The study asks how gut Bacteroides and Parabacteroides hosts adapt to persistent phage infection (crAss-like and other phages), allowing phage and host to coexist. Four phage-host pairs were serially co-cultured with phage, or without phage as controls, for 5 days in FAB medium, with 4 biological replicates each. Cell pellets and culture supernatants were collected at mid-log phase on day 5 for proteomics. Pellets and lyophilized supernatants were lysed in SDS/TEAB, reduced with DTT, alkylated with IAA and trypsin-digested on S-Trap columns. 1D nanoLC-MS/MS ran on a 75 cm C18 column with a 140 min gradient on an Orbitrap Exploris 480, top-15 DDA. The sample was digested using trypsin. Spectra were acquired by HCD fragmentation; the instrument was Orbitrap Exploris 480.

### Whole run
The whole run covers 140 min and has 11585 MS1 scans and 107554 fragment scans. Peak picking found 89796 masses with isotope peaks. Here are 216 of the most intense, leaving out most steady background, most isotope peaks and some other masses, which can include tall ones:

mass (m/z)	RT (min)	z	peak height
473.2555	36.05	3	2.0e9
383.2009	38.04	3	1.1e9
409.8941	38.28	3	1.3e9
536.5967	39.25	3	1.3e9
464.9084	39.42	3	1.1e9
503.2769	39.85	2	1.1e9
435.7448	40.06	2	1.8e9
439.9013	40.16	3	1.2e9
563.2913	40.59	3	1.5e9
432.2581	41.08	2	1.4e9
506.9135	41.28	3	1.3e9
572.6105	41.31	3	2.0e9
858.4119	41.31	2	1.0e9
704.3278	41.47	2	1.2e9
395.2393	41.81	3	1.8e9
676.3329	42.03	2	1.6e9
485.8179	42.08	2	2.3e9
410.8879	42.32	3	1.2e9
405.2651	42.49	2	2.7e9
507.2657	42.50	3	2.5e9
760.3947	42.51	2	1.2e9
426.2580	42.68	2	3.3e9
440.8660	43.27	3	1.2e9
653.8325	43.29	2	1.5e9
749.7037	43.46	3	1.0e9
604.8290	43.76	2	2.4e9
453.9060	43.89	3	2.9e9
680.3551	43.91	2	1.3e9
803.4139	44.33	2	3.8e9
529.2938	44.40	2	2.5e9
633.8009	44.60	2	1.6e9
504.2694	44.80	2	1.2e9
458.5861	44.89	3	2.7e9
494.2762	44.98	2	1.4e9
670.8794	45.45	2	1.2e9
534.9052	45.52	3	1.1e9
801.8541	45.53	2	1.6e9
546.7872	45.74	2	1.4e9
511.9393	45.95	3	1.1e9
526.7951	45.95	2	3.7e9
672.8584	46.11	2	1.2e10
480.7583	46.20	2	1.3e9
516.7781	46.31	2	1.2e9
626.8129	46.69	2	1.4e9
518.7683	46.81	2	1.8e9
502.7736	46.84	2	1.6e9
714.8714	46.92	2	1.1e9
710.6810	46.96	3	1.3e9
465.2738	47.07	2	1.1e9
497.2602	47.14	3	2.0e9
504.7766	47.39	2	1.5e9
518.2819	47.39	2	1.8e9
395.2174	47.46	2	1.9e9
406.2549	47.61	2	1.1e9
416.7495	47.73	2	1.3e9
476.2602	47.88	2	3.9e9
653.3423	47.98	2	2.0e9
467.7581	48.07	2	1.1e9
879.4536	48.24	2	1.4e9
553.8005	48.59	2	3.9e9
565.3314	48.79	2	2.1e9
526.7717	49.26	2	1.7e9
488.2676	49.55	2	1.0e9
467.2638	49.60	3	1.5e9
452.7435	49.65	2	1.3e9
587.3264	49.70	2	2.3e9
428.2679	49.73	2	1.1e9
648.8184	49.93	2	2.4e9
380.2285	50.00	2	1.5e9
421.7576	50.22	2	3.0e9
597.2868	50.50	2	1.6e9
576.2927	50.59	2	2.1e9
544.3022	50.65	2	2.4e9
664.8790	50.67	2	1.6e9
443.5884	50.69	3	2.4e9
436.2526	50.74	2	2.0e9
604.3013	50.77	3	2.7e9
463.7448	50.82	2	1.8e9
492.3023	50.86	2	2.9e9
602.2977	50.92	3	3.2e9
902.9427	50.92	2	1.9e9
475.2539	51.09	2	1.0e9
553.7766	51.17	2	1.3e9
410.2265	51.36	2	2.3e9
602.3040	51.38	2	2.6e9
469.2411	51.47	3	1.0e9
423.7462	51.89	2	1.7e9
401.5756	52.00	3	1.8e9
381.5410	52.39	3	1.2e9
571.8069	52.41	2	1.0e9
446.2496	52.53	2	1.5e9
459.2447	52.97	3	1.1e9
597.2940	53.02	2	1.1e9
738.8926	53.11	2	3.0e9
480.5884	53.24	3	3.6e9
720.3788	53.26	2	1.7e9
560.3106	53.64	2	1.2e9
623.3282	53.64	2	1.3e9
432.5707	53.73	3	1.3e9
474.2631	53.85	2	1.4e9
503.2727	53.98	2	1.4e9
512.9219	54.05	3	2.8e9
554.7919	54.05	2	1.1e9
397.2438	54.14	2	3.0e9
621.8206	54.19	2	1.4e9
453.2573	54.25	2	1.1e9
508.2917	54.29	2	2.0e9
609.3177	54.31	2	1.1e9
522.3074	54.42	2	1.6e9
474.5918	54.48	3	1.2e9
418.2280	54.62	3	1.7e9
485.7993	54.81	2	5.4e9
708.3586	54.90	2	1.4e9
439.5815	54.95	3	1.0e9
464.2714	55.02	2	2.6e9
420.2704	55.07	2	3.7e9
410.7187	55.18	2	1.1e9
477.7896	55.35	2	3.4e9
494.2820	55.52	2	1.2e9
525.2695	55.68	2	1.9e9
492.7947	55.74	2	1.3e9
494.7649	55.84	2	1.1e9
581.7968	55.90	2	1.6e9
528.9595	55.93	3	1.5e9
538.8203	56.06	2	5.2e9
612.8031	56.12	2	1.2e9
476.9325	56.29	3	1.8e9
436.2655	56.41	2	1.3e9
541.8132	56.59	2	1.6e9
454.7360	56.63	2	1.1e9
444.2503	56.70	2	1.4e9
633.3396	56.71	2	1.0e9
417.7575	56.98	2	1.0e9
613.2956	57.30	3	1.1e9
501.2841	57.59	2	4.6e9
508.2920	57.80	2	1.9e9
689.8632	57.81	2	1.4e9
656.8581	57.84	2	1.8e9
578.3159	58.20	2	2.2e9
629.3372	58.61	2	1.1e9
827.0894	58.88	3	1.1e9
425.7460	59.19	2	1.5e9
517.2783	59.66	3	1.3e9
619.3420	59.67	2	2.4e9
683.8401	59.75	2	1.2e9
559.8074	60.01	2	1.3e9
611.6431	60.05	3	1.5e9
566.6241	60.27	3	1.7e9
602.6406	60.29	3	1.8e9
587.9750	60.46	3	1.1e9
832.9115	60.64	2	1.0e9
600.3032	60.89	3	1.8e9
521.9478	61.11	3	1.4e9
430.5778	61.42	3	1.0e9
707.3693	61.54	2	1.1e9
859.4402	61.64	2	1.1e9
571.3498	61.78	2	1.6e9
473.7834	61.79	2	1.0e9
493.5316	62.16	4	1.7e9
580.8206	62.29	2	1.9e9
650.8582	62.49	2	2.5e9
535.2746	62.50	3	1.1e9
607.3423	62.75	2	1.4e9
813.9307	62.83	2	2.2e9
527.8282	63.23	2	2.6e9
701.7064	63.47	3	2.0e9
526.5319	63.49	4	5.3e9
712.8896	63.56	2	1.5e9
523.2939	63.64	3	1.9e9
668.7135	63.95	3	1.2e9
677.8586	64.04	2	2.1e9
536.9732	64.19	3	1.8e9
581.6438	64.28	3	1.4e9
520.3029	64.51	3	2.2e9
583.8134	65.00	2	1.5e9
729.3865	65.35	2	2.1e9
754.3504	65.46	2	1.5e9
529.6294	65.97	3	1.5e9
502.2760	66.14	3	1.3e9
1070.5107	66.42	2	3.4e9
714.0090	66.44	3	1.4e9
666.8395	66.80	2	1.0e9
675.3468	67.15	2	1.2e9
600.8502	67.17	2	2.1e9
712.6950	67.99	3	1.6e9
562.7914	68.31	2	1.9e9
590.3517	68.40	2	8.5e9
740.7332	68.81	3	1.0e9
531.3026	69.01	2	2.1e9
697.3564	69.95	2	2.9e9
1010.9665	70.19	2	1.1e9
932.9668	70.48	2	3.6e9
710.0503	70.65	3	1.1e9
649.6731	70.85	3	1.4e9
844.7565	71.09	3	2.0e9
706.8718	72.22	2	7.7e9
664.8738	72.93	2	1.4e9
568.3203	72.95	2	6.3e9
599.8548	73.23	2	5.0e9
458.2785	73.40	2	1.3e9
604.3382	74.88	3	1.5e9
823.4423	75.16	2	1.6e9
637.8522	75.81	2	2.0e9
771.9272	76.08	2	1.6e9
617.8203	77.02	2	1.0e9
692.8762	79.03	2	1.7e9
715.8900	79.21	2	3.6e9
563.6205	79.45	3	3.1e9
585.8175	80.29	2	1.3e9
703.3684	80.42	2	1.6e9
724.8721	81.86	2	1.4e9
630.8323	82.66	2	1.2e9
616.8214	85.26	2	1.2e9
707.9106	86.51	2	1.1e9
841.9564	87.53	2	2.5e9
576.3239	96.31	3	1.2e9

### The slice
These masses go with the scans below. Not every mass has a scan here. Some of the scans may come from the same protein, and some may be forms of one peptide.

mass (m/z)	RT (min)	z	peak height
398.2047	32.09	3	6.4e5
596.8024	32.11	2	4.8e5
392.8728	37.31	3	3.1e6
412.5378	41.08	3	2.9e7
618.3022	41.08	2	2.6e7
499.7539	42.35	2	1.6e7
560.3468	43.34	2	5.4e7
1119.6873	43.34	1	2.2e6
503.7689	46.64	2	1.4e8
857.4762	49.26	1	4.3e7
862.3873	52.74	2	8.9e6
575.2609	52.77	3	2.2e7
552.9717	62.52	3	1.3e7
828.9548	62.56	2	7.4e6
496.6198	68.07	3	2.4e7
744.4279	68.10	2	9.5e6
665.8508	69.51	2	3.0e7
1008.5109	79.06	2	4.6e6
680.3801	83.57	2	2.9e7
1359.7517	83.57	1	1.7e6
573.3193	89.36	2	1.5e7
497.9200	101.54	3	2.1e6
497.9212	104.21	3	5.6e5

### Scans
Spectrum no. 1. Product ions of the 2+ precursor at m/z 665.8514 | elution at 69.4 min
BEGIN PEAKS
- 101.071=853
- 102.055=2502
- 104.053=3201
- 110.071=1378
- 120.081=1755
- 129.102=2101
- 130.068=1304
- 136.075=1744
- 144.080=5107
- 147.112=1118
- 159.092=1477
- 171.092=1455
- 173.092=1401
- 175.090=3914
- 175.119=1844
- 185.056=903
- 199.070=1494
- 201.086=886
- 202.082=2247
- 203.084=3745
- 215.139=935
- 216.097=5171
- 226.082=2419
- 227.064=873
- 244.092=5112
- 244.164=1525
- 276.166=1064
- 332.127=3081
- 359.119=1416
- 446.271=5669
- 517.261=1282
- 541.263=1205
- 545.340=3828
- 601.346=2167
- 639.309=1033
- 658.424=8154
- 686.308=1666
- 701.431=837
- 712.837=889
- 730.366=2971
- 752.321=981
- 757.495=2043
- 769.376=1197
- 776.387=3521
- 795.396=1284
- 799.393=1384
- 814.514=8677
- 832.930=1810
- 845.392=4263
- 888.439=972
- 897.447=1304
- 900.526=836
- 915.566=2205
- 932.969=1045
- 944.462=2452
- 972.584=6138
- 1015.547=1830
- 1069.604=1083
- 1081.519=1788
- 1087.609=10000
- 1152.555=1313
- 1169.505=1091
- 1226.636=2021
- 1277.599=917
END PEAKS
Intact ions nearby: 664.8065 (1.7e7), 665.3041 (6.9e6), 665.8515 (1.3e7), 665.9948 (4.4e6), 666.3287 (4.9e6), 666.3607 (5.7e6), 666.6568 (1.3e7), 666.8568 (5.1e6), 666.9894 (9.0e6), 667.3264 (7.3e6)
Assignment: NEDGTGVLVGLTR
Confidence in the match: high
Source protein: Citrate synthase (DWX27_18970, A0A3E4IKE3, Bacteroides intestinalis)
Peaks accounted for: immonium E 102.055, y1+ 175.119, int. LT 215.139, a2+ 216.097, b2-H2O+ 226.082, b2-NH3+ 227.064, b2+ 244.092, y2+ 276.166, b3+ 359.119, y4+ 446.271, y5+ 545.340, y6+ 658.424, y7+ 757.495, y8+ 814.514, y9+ 915.566, y10+ 972.584, y11-H2O+ 1069.604, y11+ 1087.609
Probable co-eluting peptide: MAELGTQLAHVDGGVPNMR (3+), giving b2+ 203.084, b3+ 332.127, y7+ 730.366, y8+ 845.392, y9+ 944.462, y10+ 1081.519, y11+ 1152.555

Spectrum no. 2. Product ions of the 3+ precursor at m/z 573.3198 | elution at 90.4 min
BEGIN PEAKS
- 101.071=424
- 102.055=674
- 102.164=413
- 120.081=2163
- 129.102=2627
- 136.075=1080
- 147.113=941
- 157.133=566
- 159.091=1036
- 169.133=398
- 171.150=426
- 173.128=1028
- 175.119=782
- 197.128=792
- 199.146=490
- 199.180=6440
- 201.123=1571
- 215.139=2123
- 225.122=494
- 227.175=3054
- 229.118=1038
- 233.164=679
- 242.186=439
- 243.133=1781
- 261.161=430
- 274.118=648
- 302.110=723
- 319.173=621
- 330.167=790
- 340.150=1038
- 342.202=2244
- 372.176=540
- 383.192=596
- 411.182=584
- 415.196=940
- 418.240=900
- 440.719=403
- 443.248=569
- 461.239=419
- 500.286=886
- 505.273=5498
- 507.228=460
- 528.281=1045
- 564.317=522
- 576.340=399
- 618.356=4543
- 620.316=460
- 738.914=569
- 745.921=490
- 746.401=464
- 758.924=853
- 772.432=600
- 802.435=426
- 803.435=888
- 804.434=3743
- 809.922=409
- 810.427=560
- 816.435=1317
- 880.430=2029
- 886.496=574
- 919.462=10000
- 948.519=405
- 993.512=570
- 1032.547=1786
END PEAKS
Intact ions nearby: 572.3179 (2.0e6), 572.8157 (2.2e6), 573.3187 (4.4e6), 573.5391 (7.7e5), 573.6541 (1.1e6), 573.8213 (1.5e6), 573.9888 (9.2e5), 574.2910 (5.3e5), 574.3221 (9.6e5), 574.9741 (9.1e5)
Assignment: no peptide assigned
Part of the spectrum fits: ILDWLSVSGR (2+), giving y1+ 175.119, b2+ 227.175, y3+ 319.173, b3+ 342.202, y4+ 418.240, y5+ 505.273, b4+ 528.281, y6+ 618.356, y7+ 804.434, y8+ 919.462, y9+ 1032.547

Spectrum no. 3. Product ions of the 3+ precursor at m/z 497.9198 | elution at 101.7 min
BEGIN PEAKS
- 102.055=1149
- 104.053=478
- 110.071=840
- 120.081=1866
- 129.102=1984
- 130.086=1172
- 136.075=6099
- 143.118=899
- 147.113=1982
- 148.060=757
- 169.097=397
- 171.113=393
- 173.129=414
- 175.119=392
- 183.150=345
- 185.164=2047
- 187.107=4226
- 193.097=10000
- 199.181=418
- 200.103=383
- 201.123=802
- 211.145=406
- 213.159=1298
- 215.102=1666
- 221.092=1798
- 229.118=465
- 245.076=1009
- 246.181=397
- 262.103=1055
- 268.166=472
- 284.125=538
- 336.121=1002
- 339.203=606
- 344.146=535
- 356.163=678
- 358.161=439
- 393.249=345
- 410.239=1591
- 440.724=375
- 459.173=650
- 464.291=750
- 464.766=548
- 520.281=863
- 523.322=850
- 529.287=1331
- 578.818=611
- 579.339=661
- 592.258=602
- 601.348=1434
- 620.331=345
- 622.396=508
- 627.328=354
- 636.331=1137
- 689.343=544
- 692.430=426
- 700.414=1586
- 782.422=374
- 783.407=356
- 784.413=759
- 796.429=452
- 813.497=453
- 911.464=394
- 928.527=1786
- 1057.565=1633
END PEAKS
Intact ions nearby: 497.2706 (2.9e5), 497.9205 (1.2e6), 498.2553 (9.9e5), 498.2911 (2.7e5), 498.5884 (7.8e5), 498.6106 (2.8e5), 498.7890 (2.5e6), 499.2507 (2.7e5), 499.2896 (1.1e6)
Assignment: GYDVEDIVHAFVK
Confidence in the match: high
Source protein: Citrate synthase (DWX27_18970, A0A3E4IKE3, Bacteroides intestinalis)
Peaks accounted for: immonium E 102.055, immonium H 110.071, immonium F 120.081, y1-H2O+ 129.102, y1-NH3+ 130.086, immonium Y 136.075, y1+ 147.113, int. IV-CO 185.164, int. DV-CO 187.107, a2+ 193.097, int. VE-CO 201.123, int. IV 213.159, int. DV 215.102, b2+ 221.092, int. VE 229.118, int. ED 245.076, y2+ 246.181, b3+ 336.121, int. DVE 344.146, int. EDI 358.161, y3+ 393.249, int. DVED 459.173, y4+ 464.291, y8++ 464.766, y9-H2O++ 520.281, y9++ 529.287, y10++ 578.818, y5+ 601.348, y11-H2O++ 627.328, y11++ 636.331, y6+ 700.414, y7+ 813.497, y8+ 928.527, y9+ 1057.565

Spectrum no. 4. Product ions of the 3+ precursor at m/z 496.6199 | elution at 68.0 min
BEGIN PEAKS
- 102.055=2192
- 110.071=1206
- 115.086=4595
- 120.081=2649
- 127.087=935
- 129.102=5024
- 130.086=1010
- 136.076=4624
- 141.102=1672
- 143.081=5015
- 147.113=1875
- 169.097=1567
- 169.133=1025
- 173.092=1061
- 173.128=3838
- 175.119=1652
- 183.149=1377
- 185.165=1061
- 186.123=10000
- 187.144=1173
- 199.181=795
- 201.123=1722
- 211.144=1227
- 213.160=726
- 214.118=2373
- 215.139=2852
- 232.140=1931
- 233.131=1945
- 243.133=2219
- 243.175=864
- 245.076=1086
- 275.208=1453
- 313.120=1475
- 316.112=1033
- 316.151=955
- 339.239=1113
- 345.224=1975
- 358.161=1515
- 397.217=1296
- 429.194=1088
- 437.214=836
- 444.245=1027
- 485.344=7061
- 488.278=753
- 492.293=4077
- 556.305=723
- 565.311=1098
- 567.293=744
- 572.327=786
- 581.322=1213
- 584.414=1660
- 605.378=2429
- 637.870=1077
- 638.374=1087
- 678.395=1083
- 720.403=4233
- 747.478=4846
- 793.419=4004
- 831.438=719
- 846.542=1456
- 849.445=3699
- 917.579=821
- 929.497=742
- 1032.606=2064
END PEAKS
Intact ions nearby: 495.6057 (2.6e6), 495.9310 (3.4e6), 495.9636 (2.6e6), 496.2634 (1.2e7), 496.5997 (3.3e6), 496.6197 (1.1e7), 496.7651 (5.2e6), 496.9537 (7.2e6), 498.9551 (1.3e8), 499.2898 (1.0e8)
Assignment: NVLEDAVYVPIKK
Confidence in the match: high
Source protein: Citrate synthase (DWX27_18970, A0A3E4IKE3, Bacteroides intestinalis)
Peaks accounted for: immonium E 102.055, y1-H2O+ 129.102, y1-NH3+ 130.086, immonium Y 136.076, y1+ 147.113, a2+ 186.123, b2+ 214.118, y4++ 243.175, y2+ 275.208, int. EDA 316.112, int. PIK 339.239, int. LED 358.161, int. LEDA 429.194, y4+ 485.344, y10-H2O++ 572.327, y10++ 581.322, y5+ 584.414, y11++ 637.870, y11++ isotope 638.374, y12-H2O++ 678.395, y6+ 747.478, y7+ 846.542, y8+ 917.579, y9+ 1032.606
Probable co-eluting peptide: AAEDLFIGR (2+), giving b2+ 143.081, y1+ 175.119, y2+ 232.140, y3+ 345.224, y4+ 492.293, y5+ 605.378, y6+ 720.403, y7+ 849.445

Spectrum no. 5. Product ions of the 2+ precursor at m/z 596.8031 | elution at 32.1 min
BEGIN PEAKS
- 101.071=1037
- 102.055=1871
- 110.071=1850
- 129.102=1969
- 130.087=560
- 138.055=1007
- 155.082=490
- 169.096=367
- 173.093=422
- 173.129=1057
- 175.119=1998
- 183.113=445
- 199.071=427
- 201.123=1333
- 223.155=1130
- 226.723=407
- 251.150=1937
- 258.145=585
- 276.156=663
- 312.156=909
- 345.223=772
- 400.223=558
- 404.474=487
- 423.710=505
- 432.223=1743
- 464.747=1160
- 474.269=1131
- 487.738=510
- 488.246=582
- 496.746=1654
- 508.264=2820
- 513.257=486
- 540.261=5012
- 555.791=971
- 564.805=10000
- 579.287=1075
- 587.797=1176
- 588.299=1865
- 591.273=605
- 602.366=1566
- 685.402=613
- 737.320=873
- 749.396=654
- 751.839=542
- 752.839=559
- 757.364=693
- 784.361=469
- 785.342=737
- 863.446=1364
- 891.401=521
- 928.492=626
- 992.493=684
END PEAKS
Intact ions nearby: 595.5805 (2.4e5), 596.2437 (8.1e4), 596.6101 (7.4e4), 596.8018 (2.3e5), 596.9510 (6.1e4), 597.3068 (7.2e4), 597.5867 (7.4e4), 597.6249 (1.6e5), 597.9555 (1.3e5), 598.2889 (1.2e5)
Assignment: LSENM(ox)KEAVR
Confidence in the match: high
Source protein: Citrate synthase (DWX27_18970, A0A3E4IKE3, Bacteroides intestinalis)
Peaks accounted for: immonium E 102.055, a2+ 173.129, y1+ 175.119, b2-H2O+ 183.113, b2+ 201.123, b3-H2O+ 312.156, y3+ 345.223, y7-CH4SO++ 400.223, y7-NH3++ 423.710, y7++ 432.223, y8-CH4SO++ 464.747, y4+ 474.269, y8-H2O++ 487.738, y8++ 496.746, y9-CH4SO++ 508.264, y9++ 540.261, p-CH4SO++ 564.805, p-H2O++ 587.797, y5+ 602.366, y6-CH4SO+ 685.402, y6+ 749.396, y7+ 863.446, y8+ 992.493

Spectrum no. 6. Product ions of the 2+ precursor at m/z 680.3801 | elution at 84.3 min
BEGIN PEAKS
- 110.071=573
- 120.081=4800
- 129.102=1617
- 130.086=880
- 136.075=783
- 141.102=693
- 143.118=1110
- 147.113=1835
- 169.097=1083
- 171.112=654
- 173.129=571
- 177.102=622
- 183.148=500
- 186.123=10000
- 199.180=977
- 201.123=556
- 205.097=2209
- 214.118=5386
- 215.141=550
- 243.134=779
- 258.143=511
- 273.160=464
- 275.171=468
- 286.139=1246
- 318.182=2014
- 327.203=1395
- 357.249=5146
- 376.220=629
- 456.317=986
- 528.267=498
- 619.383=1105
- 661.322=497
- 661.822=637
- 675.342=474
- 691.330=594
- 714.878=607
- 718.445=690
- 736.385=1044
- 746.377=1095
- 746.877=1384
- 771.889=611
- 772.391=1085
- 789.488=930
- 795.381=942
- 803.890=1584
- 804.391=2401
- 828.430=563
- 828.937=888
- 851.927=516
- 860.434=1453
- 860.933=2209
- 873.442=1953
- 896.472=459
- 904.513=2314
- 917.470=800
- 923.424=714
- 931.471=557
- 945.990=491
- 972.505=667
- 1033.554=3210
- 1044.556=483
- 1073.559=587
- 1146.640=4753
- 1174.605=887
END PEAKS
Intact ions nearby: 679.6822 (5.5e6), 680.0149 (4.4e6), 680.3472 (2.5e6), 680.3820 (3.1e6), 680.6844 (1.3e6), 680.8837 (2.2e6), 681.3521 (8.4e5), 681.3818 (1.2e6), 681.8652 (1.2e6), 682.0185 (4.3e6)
Relative to scan 4, the neutral mass is about 128.09 Da lighter. The peaks in common include scan 4's b2+ and y1+. Shifted by that mass: scan 4's y4+ to 357.249 (y3+ here), y5+ to 456.317 (y4+ here), y6+ to 619.383 (y5+ here), y7+ to 718.445 (y6+ here), y8+ to 789.488 (y7+ here).
Assignment: NVLEDAVYVPIK
Confidence in the match: high
Source protein: Citrate synthase (DWX27_18970, A0A3E4IKE3, Bacteroides intestinalis)
Peaks accounted for: y1-H2O+ 129.102, y1-NH3+ 130.086, immonium Y 136.075, int. AV-CO 143.118, y1+ 147.113, int. AV 171.112, a2+ 186.123, b2+ 214.118, int. LE 243.134, int. DAV 286.139, b3+ 327.203, y3+ 357.249, y4+ 456.317, y5+ 619.383, y6+ 718.445, y7+ 789.488, y8+ 904.513, y9+ 1033.554, y10+ 1146.640
Probable co-eluting peptide: FGILDGLM(ox)TTVHSTTATQK (3+), giving b2+ 205.097, y2+ 275.171, b3+ 318.182, y3+ 376.220, y7+ 736.385, y8+ 873.442, y9+ 972.505, y10+ 1073.559, y11+ 1174.605

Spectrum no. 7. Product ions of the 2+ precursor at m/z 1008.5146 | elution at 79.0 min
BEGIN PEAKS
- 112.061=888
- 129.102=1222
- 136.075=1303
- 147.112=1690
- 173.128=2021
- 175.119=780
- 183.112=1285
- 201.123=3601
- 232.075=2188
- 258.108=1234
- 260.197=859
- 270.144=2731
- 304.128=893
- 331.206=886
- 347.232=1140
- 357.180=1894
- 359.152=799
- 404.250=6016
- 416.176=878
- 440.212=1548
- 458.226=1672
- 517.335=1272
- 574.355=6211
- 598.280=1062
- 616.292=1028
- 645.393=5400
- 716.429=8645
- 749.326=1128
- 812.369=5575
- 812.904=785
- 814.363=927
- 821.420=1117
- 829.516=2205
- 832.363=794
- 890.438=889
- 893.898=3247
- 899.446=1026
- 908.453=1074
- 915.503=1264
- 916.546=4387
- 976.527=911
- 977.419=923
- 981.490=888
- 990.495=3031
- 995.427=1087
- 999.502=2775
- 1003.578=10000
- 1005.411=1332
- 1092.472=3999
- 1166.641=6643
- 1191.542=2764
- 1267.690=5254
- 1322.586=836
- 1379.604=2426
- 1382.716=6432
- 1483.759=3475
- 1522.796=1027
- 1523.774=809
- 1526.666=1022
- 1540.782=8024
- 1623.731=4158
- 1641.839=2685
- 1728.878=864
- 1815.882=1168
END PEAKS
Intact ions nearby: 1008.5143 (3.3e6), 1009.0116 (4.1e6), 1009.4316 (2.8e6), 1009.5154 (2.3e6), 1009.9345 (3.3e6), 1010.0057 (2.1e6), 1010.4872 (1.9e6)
Assignment: VTSSTGTDTYSSIAAGIGSLK
Confidence in the match: high
Source protein: Citrate synthase (DWX27_18970, A0A3E4IKE3, Bacteroides intestinalis)
Peaks accounted for: y1-H2O+ 129.102, immonium Y 136.075, y1+ 147.112, a2+ 173.128, b2-H2O+ 183.112, b2+ 201.123, y2+ 260.197, b3-H2O+ 270.144, y3+ 347.232, b4-H2O+ 357.180, y4+ 404.250, b5-H2O+ 458.226, y5+ 517.335, y6+ 574.355, b7-H2O+ 616.292, y7+ 645.393, y8+ 716.429, b8+ 749.326, y17-NH3++ 812.904, y17++ 821.420, y9+ 829.516, b9-H2O+ 832.363, y19-H2O++ 899.446, y19++ 908.453, y10+ 916.546, b10-H2O+ 995.427, p-H2O++ 999.502, y11+ 1003.578, y12+ 1166.641, y13+ 1267.690, y14+ 1382.716, y15+ 1483.759, y16+ 1540.782, y17+ 1641.839, y18+ 1728.878, y19+ 1815.882
Probable co-eluting peptide: AC(cam)YPFGMVSGNMQEDGVR (2+), giving y1+ 175.119, b2+ 232.075, y3+ 331.206, y10+ 1092.472, y11+ 1191.542, y12+ 1322.586, y13+ 1379.604, y14+ 1526.666, y15+ 1623.731

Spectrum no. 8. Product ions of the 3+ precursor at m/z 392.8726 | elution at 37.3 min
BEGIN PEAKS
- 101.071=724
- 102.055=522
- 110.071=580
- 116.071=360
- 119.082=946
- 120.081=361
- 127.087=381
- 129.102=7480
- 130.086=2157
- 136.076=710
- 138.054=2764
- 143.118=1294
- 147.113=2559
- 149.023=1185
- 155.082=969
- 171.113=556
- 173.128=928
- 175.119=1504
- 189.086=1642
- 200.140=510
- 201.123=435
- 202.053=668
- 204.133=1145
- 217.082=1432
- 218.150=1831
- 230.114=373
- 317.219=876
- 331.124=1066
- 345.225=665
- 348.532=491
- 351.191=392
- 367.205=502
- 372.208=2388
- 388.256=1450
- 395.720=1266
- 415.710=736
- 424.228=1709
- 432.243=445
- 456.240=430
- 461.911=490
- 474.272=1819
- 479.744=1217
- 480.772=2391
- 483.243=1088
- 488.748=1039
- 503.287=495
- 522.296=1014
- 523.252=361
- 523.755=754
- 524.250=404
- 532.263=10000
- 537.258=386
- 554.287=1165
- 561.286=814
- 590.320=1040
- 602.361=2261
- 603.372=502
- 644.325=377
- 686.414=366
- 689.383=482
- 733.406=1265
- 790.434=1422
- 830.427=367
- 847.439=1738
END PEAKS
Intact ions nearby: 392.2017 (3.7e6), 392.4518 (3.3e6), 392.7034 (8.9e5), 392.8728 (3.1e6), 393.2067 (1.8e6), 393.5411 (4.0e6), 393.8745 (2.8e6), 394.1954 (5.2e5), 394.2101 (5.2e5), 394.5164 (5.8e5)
Relative to scan 5, the neutral mass is about 16.00 Da lighter. Shared peaks include that scan's b2+, y1+, y3+, y4+ and y5+. Moved by the same mass, divided by the ion's charge: that scan's y6+ to 733.406, y7+ to 847.439, y7++ to 424.228, y8++ to 488.748, y9++ to 532.263.
Assignment: LSENMKEAVR
Confidence in the match: high
Source protein: Citrate synthase (DWX27_18970, A0A3E4IKE3, Bacteroides intestinalis)
Peaks accounted for: immonium E 102.055, a2+ 173.128, y1+ 175.119, b2+ 201.123, int. SEN 331.124, y3+ 345.225, y6++ 367.205, y7-NH3++ 415.710, y7++ 424.228, y4+ 474.272, y8-H2O++ 479.744, y8++ 488.748, y9-NH3++ 523.755, y9++ 532.263, y5+ 602.361, y6+ 733.406, y7-NH3+ 830.427, y7+ 847.439
Probable co-eluting peptide: AM(ox)GITKEDIGK (3+), giving y1+ 147.113, y2+ 204.133, y3+ 317.219, y4+ 432.243, y5+ 561.286, y6+ 689.383, y7+ 790.434

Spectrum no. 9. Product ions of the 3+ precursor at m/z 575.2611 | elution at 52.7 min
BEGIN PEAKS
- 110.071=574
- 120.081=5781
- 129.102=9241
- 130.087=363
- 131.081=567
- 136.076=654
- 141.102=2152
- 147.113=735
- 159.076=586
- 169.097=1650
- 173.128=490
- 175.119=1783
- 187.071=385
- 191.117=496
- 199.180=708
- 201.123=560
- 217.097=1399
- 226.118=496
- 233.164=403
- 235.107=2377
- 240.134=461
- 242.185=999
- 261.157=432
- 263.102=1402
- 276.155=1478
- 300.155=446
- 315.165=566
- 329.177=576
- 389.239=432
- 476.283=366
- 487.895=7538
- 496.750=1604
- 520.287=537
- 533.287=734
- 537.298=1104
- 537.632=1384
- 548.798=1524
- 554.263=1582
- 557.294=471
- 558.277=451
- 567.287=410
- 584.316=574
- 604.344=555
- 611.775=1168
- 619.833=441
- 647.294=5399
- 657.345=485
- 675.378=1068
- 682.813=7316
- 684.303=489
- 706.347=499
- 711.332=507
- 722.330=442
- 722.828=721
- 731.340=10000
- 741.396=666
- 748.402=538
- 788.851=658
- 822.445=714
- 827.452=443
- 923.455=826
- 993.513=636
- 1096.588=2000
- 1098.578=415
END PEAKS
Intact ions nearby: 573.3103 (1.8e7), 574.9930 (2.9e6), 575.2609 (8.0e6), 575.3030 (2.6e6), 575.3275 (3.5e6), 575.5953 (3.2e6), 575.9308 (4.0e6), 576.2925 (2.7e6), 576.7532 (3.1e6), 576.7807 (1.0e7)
Assignment: FDPAADDTSRDNLMR
Confidence in the match: high
Source protein: Citrate synthase (DWX27_18970, A0A3E4IKE3, Bacteroides intestinalis)
Peaks accounted for: immonium F 120.081, int. PA-CO 141.102, int. AD-CO 159.076, int. PA 169.097, y1+ 175.119, int. AD 187.071, a2+ 235.107, int. PAA 240.134, b2+ 263.102, y13+++ 487.895, y8++ 496.750, y4+ 533.287, y9++ 554.263, y10++ 611.775, y11++ 647.294, y12++ 682.813, y13-H2O++ 722.330, y13-NH3++ 722.828, y13++ 731.340, y14++ 788.851
Probable co-eluting peptide: IKGSVAAPTAGLHFTPR (3+), giving b2+ 242.185, y4+ 520.287, y5+ 657.345, y7+ 827.452, y10+ 1096.588

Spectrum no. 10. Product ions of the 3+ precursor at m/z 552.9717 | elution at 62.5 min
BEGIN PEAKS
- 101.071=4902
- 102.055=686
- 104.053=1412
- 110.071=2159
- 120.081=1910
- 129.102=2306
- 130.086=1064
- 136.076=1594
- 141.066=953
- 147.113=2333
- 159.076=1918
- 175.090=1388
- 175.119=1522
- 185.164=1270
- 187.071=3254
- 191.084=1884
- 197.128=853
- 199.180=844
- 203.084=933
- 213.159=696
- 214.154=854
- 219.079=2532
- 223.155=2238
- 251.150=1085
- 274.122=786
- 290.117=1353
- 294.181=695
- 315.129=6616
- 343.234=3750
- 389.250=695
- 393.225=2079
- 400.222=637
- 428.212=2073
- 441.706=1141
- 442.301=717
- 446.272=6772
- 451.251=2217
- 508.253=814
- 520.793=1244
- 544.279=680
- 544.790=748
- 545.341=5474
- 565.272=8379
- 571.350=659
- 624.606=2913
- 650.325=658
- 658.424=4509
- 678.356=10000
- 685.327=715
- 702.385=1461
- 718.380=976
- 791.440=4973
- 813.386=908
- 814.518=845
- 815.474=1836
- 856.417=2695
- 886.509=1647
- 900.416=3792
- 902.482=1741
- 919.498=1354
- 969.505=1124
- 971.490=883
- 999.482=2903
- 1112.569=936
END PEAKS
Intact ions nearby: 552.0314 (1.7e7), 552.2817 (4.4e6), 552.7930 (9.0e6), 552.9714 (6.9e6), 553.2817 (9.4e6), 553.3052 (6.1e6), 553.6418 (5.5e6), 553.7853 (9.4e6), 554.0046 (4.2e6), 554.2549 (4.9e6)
Relative to scan 1, this peptide measures about 326.21 Da heavier. Shared peaks include that scan's y1+, y4+, y5+, y6+ and y8+. Shifted by that mass: scan 1's b3+ to 685.327 (b6+ here).
Assignment: GLRNEDGTGVLVGLTR
Confidence in the match: high
Source protein: Citrate synthase (DWX27_18970, A0A3E4IKE3, Bacteroides intestinalis)
Peaks accounted for: immonium E 102.055, y1+ 175.119, y3+ 389.250, b9-H2O++ 441.706, y4+ 446.272, y5+ 545.341, y6+ 658.424, b6+ 685.327, y15-H2O++ 791.440, y8+ 814.518, b9+ 900.416, a10+ 971.490, b10+ 999.482, b11+ 1112.569
Probable co-eluting peptide: GEQIIGDFAR (2+), giving b2+ 187.071, b3+ 315.129, y3+ 393.225, b4+ 428.212, y4+ 508.253, y5+ 565.272, y6+ 678.356, y8+ 919.498

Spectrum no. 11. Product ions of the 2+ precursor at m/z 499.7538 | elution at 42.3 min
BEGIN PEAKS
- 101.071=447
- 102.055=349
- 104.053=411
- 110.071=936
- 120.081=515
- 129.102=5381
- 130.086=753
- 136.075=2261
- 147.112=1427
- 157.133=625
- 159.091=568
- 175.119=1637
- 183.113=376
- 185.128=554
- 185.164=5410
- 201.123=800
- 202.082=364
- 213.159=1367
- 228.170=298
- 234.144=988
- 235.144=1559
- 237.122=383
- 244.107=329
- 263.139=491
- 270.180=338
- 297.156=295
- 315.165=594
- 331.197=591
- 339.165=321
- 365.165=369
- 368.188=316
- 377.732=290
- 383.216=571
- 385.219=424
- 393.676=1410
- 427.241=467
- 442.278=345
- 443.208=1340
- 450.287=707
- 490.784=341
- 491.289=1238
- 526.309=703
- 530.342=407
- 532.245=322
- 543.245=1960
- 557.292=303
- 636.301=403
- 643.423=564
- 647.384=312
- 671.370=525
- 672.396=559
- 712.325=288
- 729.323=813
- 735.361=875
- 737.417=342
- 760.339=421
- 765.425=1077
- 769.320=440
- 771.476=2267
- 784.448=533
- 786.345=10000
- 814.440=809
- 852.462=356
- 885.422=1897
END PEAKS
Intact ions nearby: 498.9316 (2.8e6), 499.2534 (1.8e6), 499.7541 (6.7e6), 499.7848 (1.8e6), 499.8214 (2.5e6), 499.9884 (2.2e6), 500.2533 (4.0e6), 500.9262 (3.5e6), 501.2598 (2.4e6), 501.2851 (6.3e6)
Assignment: IVGWC(cam)AHR
Confidence in the match: high
Source protein: Citrate synthase (DWX27_18970, A0A3E4IKE3, Bacteroides intestinalis)
Peaks accounted for: immonium H 110.071, immonium W 159.091, y1+ 175.119, a2+ 185.164, b2+ 213.159, int. GW 244.107, b3+ 270.180, y5++ 365.165, y3+ 383.216, y6++ 393.676, y7++ 443.208, y4+ 543.245, y5+ 729.323, y6-NH3+ 769.320, y6+ 786.345

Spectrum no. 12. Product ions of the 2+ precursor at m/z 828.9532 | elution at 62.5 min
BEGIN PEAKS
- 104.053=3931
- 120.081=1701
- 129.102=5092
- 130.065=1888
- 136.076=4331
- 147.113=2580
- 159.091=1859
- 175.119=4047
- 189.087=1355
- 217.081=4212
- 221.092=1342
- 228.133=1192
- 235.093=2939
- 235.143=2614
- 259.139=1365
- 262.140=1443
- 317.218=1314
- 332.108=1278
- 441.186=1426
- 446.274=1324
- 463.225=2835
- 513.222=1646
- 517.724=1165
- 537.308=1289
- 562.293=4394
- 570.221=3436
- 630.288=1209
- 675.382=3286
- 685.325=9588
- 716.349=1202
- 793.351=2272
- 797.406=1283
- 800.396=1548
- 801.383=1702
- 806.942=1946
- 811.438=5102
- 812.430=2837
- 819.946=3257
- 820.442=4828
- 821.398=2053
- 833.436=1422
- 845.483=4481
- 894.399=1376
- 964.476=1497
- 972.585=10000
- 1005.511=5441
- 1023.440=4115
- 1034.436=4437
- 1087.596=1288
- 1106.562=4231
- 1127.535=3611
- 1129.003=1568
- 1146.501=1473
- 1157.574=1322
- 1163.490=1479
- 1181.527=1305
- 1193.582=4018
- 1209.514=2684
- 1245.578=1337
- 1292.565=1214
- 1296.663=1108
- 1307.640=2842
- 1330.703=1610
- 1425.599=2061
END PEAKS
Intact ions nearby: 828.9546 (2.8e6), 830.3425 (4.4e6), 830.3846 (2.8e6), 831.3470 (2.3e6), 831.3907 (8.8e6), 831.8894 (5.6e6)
The same neutral mass as scan 10, at another charge and at about the same time. Recurring here: that scan's b6+, y1+ and y4+.
Assignment: GLRNEDGTGVLVGLTR
Confidence in the match: fairly high
Source protein: Citrate synthase (DWX27_18970, A0A3E4IKE3, Bacteroides intestinalis)
Peaks accounted for: y1+ 175.119, y2-NH3+ 259.139, y4+ 446.274, b6+ 685.325, p-H2O++ 819.946, p-NH3++ 820.442, y10+ 972.585, y11+ 1087.596, y13+ 1330.703

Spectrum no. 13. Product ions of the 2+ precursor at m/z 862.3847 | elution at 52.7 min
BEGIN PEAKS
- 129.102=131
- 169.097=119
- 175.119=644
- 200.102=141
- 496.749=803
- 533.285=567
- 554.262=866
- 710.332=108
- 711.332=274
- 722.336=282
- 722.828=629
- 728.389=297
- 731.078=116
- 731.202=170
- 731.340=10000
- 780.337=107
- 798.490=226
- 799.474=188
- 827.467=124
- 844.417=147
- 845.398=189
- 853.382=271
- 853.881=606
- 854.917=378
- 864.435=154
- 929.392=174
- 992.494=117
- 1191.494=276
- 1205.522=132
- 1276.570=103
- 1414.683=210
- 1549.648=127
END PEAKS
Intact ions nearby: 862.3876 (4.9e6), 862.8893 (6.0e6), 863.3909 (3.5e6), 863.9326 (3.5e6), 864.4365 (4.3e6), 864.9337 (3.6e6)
Same neutral mass as scan 9, in a different charge state and at about the same time. Recurring here: scan 9's y1+, y4+, y8++, y9++ and y13++.
Assignment: FDPAADDTSRDNLMR
Confidence in the match: fairly high
Source protein: Citrate synthase (DWX27_18970, A0A3E4IKE3, Bacteroides intestinalis)
Peaks accounted for: int. PA 169.097, y1+ 175.119, y8++ 496.749, y4+ 533.285, y9++ 554.262, y13-H2O++ 722.336, y13-NH3++ 722.828, y13++ 731.340, y14-NH3++ 780.337, p-H2O++ 853.382, p-NH3++ 853.881, y8+ 992.494, b11+ 1191.494, y10-NH3+ 1205.522, b14+ 1549.648

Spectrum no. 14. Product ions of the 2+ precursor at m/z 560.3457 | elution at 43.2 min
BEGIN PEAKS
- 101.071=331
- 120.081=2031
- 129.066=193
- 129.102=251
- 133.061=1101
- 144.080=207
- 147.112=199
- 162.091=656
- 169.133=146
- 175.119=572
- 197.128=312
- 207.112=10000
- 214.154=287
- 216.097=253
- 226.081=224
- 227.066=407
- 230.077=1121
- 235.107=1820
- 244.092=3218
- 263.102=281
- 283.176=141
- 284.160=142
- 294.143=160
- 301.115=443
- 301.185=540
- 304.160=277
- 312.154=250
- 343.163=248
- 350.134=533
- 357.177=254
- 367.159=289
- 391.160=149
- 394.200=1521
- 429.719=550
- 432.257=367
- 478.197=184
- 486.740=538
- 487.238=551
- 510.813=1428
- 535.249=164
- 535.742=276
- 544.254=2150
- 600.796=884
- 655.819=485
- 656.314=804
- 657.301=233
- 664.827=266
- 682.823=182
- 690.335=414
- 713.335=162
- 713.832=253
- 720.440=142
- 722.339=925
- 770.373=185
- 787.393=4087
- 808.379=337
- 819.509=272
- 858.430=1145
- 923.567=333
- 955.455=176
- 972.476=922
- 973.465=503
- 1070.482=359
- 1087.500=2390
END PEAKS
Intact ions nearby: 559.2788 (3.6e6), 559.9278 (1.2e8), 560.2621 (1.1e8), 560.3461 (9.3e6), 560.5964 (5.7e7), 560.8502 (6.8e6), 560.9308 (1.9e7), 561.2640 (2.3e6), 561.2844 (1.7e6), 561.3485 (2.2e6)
Assignment: VPGGGLKPIPGK
Confidence in the match: fairly high
Source protein: Citrate synthase (DWX27_18970, A0A3E4IKE3, Bacteroides intestinalis)
Peaks accounted for: y1-H2O+ 129.102, y1+ 147.112, a2+ 169.133, b2+ 197.128, y3-H2O+ 283.176, y3-NH3+ 284.160, y3+ 301.185, y11++ 510.813, b9+ 819.509, y10+ 923.567

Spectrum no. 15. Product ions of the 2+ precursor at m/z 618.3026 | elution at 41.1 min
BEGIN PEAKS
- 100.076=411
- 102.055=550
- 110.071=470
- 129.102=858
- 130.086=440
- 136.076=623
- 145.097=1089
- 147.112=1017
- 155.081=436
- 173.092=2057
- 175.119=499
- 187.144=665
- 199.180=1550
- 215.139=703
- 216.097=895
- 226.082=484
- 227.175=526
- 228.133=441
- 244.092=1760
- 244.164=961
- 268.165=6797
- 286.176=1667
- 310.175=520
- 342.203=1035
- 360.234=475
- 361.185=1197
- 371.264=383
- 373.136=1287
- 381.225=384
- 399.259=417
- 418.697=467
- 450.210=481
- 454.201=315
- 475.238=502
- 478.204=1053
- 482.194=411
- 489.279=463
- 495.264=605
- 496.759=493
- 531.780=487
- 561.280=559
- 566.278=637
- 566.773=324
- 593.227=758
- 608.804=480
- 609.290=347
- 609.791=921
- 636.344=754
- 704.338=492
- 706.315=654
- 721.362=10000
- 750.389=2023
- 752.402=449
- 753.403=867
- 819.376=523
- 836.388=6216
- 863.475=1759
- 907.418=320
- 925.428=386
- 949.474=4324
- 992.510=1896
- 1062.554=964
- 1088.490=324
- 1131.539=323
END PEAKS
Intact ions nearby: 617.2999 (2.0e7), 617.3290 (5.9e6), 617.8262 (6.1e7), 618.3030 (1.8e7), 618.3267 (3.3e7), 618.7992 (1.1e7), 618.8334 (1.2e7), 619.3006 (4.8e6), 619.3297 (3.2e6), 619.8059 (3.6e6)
Assignment: NEELNFEGKR
Confidence in the match: high
Source protein: Citrate synthase (DWX27_18970, A0A3E4IKE3, Bacteroides intestinalis)
Peaks accounted for: immonium E 102.055, y1+ 175.119, a2+ 216.097, b2-H2O+ 226.082, b2+ 244.092, y3+ 360.234, b3+ 373.136, y4+ 489.279, y8++ 496.759, y9++ 561.280, p-H2O++ 609.290, p-NH3++ 609.791, y5+ 636.344, y6+ 750.389, y7+ 863.475, y8+ 992.510
Probable co-eluting peptide: ATIIDPENHPK (2+), giving y1+ 147.112, b2+ 173.092, y2+ 244.164, b3+ 286.176, y3+ 381.225, b4+ 399.259, y4+ 495.264, y6+ 721.362, y7+ 836.388, y8+ 949.474, y9+ 1062.554

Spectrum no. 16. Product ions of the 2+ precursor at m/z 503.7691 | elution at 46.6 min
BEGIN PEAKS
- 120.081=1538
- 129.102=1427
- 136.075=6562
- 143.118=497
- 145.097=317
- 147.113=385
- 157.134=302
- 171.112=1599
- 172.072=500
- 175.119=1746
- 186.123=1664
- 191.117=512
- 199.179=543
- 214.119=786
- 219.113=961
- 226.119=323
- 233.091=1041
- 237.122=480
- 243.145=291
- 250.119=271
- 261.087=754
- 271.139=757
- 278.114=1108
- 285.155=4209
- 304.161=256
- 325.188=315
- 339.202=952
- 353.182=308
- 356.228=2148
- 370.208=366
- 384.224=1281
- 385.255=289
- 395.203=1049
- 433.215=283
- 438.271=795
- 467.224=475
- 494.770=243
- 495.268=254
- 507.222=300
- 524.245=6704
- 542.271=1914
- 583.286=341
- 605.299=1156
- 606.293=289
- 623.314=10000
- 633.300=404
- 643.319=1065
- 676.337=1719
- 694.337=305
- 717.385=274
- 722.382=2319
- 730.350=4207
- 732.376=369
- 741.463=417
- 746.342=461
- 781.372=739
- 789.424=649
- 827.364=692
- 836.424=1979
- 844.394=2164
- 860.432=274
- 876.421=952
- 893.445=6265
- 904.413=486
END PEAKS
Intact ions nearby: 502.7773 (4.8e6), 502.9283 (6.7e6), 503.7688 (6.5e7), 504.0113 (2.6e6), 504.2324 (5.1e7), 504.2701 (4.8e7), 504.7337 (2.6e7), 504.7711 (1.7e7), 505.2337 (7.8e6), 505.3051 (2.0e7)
Assignment: IGNVVGYER
Confidence in the match: high
Source protein: Citrate synthase (DWX27_18970, A0A3E4IKE3, Bacteroides intestinalis)
Peaks accounted for: immonium Y 136.075, a2+ 143.118, b2+ 171.112, int. GN 172.072, y1+ 175.119, int. NV-CO 186.123, int. NV 214.119, int. GNV 271.139, b3+ 285.155, y2+ 304.161, y6-NH3++ 353.182, a4+ 356.228, int. GNVV 370.208, b4+ 384.224, y3+ 467.224, y4-NH3+ 507.222, y4+ 524.245, y5-H2O+ 605.299, y5-NH3+ 606.293, y5+ 623.314, y6+ 722.382, y7+ 836.424, y8-NH3+ 876.421, y8+ 893.445
Probable co-eluting peptide: YNSTFGYR (2+), giving b2+ 278.114, y3+ 395.203, y4+ 542.271, y5+ 643.319, y6+ 730.350, y7+ 844.394

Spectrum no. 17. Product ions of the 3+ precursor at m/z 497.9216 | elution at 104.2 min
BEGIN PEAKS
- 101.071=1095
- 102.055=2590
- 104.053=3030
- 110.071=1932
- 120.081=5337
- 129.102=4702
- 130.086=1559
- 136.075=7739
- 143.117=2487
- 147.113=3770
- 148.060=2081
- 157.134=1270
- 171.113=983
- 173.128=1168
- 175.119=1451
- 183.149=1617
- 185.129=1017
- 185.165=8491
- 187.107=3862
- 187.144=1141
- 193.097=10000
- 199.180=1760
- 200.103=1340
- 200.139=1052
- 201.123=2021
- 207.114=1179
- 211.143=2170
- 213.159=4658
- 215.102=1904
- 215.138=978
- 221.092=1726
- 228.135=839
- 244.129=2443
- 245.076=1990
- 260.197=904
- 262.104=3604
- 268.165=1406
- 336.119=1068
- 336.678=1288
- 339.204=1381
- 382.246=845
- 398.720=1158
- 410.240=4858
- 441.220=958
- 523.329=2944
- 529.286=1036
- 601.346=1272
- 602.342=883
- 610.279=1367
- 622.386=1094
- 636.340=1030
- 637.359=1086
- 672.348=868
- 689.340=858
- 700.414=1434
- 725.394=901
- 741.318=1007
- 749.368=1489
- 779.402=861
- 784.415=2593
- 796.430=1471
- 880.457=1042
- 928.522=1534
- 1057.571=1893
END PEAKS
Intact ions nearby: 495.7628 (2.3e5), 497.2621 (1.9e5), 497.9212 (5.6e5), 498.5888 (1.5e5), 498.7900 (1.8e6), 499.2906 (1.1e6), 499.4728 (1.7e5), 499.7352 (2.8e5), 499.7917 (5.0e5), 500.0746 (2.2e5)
Same precursor as scan 3, but 3 min later. Recurring here: scan 3's b3+, y1+, y5+, y6+, y8+, y9+, y9++ and y11++.
Assignment: GYDVEDIVHAFVK
Confidence in the match: high
Source protein: Citrate synthase (DWX27_18970, A0A3E4IKE3, Bacteroides intestinalis)
Peaks accounted for: immonium E 102.055, immonium H 110.071, immonium F 120.081, y1-H2O+ 129.102, y1-NH3+ 130.086, immonium Y 136.075, y1+ 147.113, a2+ 193.097, b2+ 221.092, b3+ 336.119, y9++ 529.286, y5+ 601.346, y11++ 636.340, y6+ 700.414, y8+ 928.522, y9+ 1057.571

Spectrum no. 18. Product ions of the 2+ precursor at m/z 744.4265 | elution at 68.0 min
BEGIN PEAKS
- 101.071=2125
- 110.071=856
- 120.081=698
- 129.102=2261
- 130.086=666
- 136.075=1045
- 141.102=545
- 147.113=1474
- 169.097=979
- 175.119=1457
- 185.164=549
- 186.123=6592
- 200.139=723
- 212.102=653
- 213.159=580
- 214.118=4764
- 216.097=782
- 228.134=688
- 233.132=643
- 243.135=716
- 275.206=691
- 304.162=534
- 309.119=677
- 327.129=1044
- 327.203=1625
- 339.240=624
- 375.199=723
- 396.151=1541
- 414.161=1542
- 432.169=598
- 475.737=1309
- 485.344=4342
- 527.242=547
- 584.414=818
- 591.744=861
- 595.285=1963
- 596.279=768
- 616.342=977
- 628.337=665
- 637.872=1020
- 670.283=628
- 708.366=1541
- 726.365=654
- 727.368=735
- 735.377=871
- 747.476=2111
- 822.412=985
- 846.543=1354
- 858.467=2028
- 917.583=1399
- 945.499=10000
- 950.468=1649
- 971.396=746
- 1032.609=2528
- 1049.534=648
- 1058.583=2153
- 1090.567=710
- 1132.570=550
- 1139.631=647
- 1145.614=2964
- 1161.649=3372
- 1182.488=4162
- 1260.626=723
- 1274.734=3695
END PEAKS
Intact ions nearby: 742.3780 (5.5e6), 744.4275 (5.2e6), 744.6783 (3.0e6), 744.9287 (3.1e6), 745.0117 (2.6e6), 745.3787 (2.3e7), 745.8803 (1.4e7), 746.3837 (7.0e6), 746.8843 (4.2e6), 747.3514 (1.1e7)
Same neutral mass as scan 4, at another charge and at about the same time. Shared peaks include scan 4's y2+, y4+, y5+, y6+, y7+, y8+, y9+ and y11++.
Assignment: NVLEDAVYVPIKK
Confidence in the match: high
Source protein: Citrate synthase (DWX27_18970, A0A3E4IKE3, Bacteroides intestinalis)
Peaks accounted for: y1-H2O+ 129.102, y1-NH3+ 130.086, immonium Y 136.075, y1+ 147.113, a2+ 186.123, b2+ 214.118, y2+ 275.206, b3+ 327.203, int. PIK 339.240, y4+ 485.344, y5+ 584.414, y11++ 637.872, y6+ 747.476, y7+ 846.543, y8+ 917.583, y9+ 1032.609, y10+ 1161.649, y11+ 1274.734
Probable co-eluting peptide: HLESQLNQVPNWDYC(cam)AEK (3+), giving b5+ 595.285, y5+ 670.283, b6+ 708.366, b7+ 822.412, b8+ 950.468, y7+ 971.396, b9+ 1049.534, y9+ 1182.488, b11+ 1260.626

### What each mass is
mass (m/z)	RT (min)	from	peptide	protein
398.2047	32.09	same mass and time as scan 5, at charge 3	LSENM(ox)KEAVR	Citrate synthase (A0A3E4IKE3)
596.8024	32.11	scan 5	LSENM(ox)KEAVR	Citrate synthase (A0A3E4IKE3)
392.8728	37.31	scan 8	LSENMKEAVR	Citrate synthase (A0A3E4IKE3)
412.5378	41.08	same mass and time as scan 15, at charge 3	NEELNFEGKR	Citrate synthase (A0A3E4IKE3)
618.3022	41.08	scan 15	NEELNFEGKR	Citrate synthase (A0A3E4IKE3)
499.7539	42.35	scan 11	IVGWC(cam)AHR	Citrate synthase (A0A3E4IKE3)
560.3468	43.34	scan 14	VPGGGLKPIPGK	Citrate synthase (A0A3E4IKE3)
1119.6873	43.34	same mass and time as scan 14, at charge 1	VPGGGLKPIPGK	Citrate synthase (A0A3E4IKE3)
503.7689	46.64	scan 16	IGNVVGYER	Citrate synthase (A0A3E4IKE3)
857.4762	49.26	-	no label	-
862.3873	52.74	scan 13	FDPAADDTSRDNLMR	Citrate synthase (A0A3E4IKE3)
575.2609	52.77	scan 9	FDPAADDTSRDNLMR	Citrate synthase (A0A3E4IKE3)
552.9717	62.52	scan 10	GLRNEDGTGVLVGLTR	Citrate synthase (A0A3E4IKE3)
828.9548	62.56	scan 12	GLRNEDGTGVLVGLTR	Citrate synthase (A0A3E4IKE3)
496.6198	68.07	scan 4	NVLEDAVYVPIKK	Citrate synthase (A0A3E4IKE3)
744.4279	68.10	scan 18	NVLEDAVYVPIKK	Citrate synthase (A0A3E4IKE3)
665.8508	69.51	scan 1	NEDGTGVLVGLTR	Citrate synthase (A0A3E4IKE3)
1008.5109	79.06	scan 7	VTSSTGTDTYSSIAAGIGSLK	Citrate synthase (A0A3E4IKE3)
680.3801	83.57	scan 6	NVLEDAVYVPIK	Citrate synthase (A0A3E4IKE3)
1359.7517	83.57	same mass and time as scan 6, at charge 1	NVLEDAVYVPIK	Citrate synthase (A0A3E4IKE3)
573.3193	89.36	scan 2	no label	-
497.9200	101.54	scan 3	GYDVEDIVHAFVK	Citrate synthase (A0A3E4IKE3)
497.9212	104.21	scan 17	GYDVEDIVHAFVK	Citrate synthase (A0A3E4IKE3)

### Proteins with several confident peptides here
- Scans 1, 3, 4, 5, 6, 7, 8, 9, 10, 11, 12, 13, 14, 15, 16, 17 and 18: 12 peptides of Citrate synthase (DWX27_18970, A0A3E4IKE3, Bacteroides intestinalis). These scans cover residues 10-19, 33-69, 74-86, 153-167, 249-269, 409-426 and 434-446 of its 447 residues.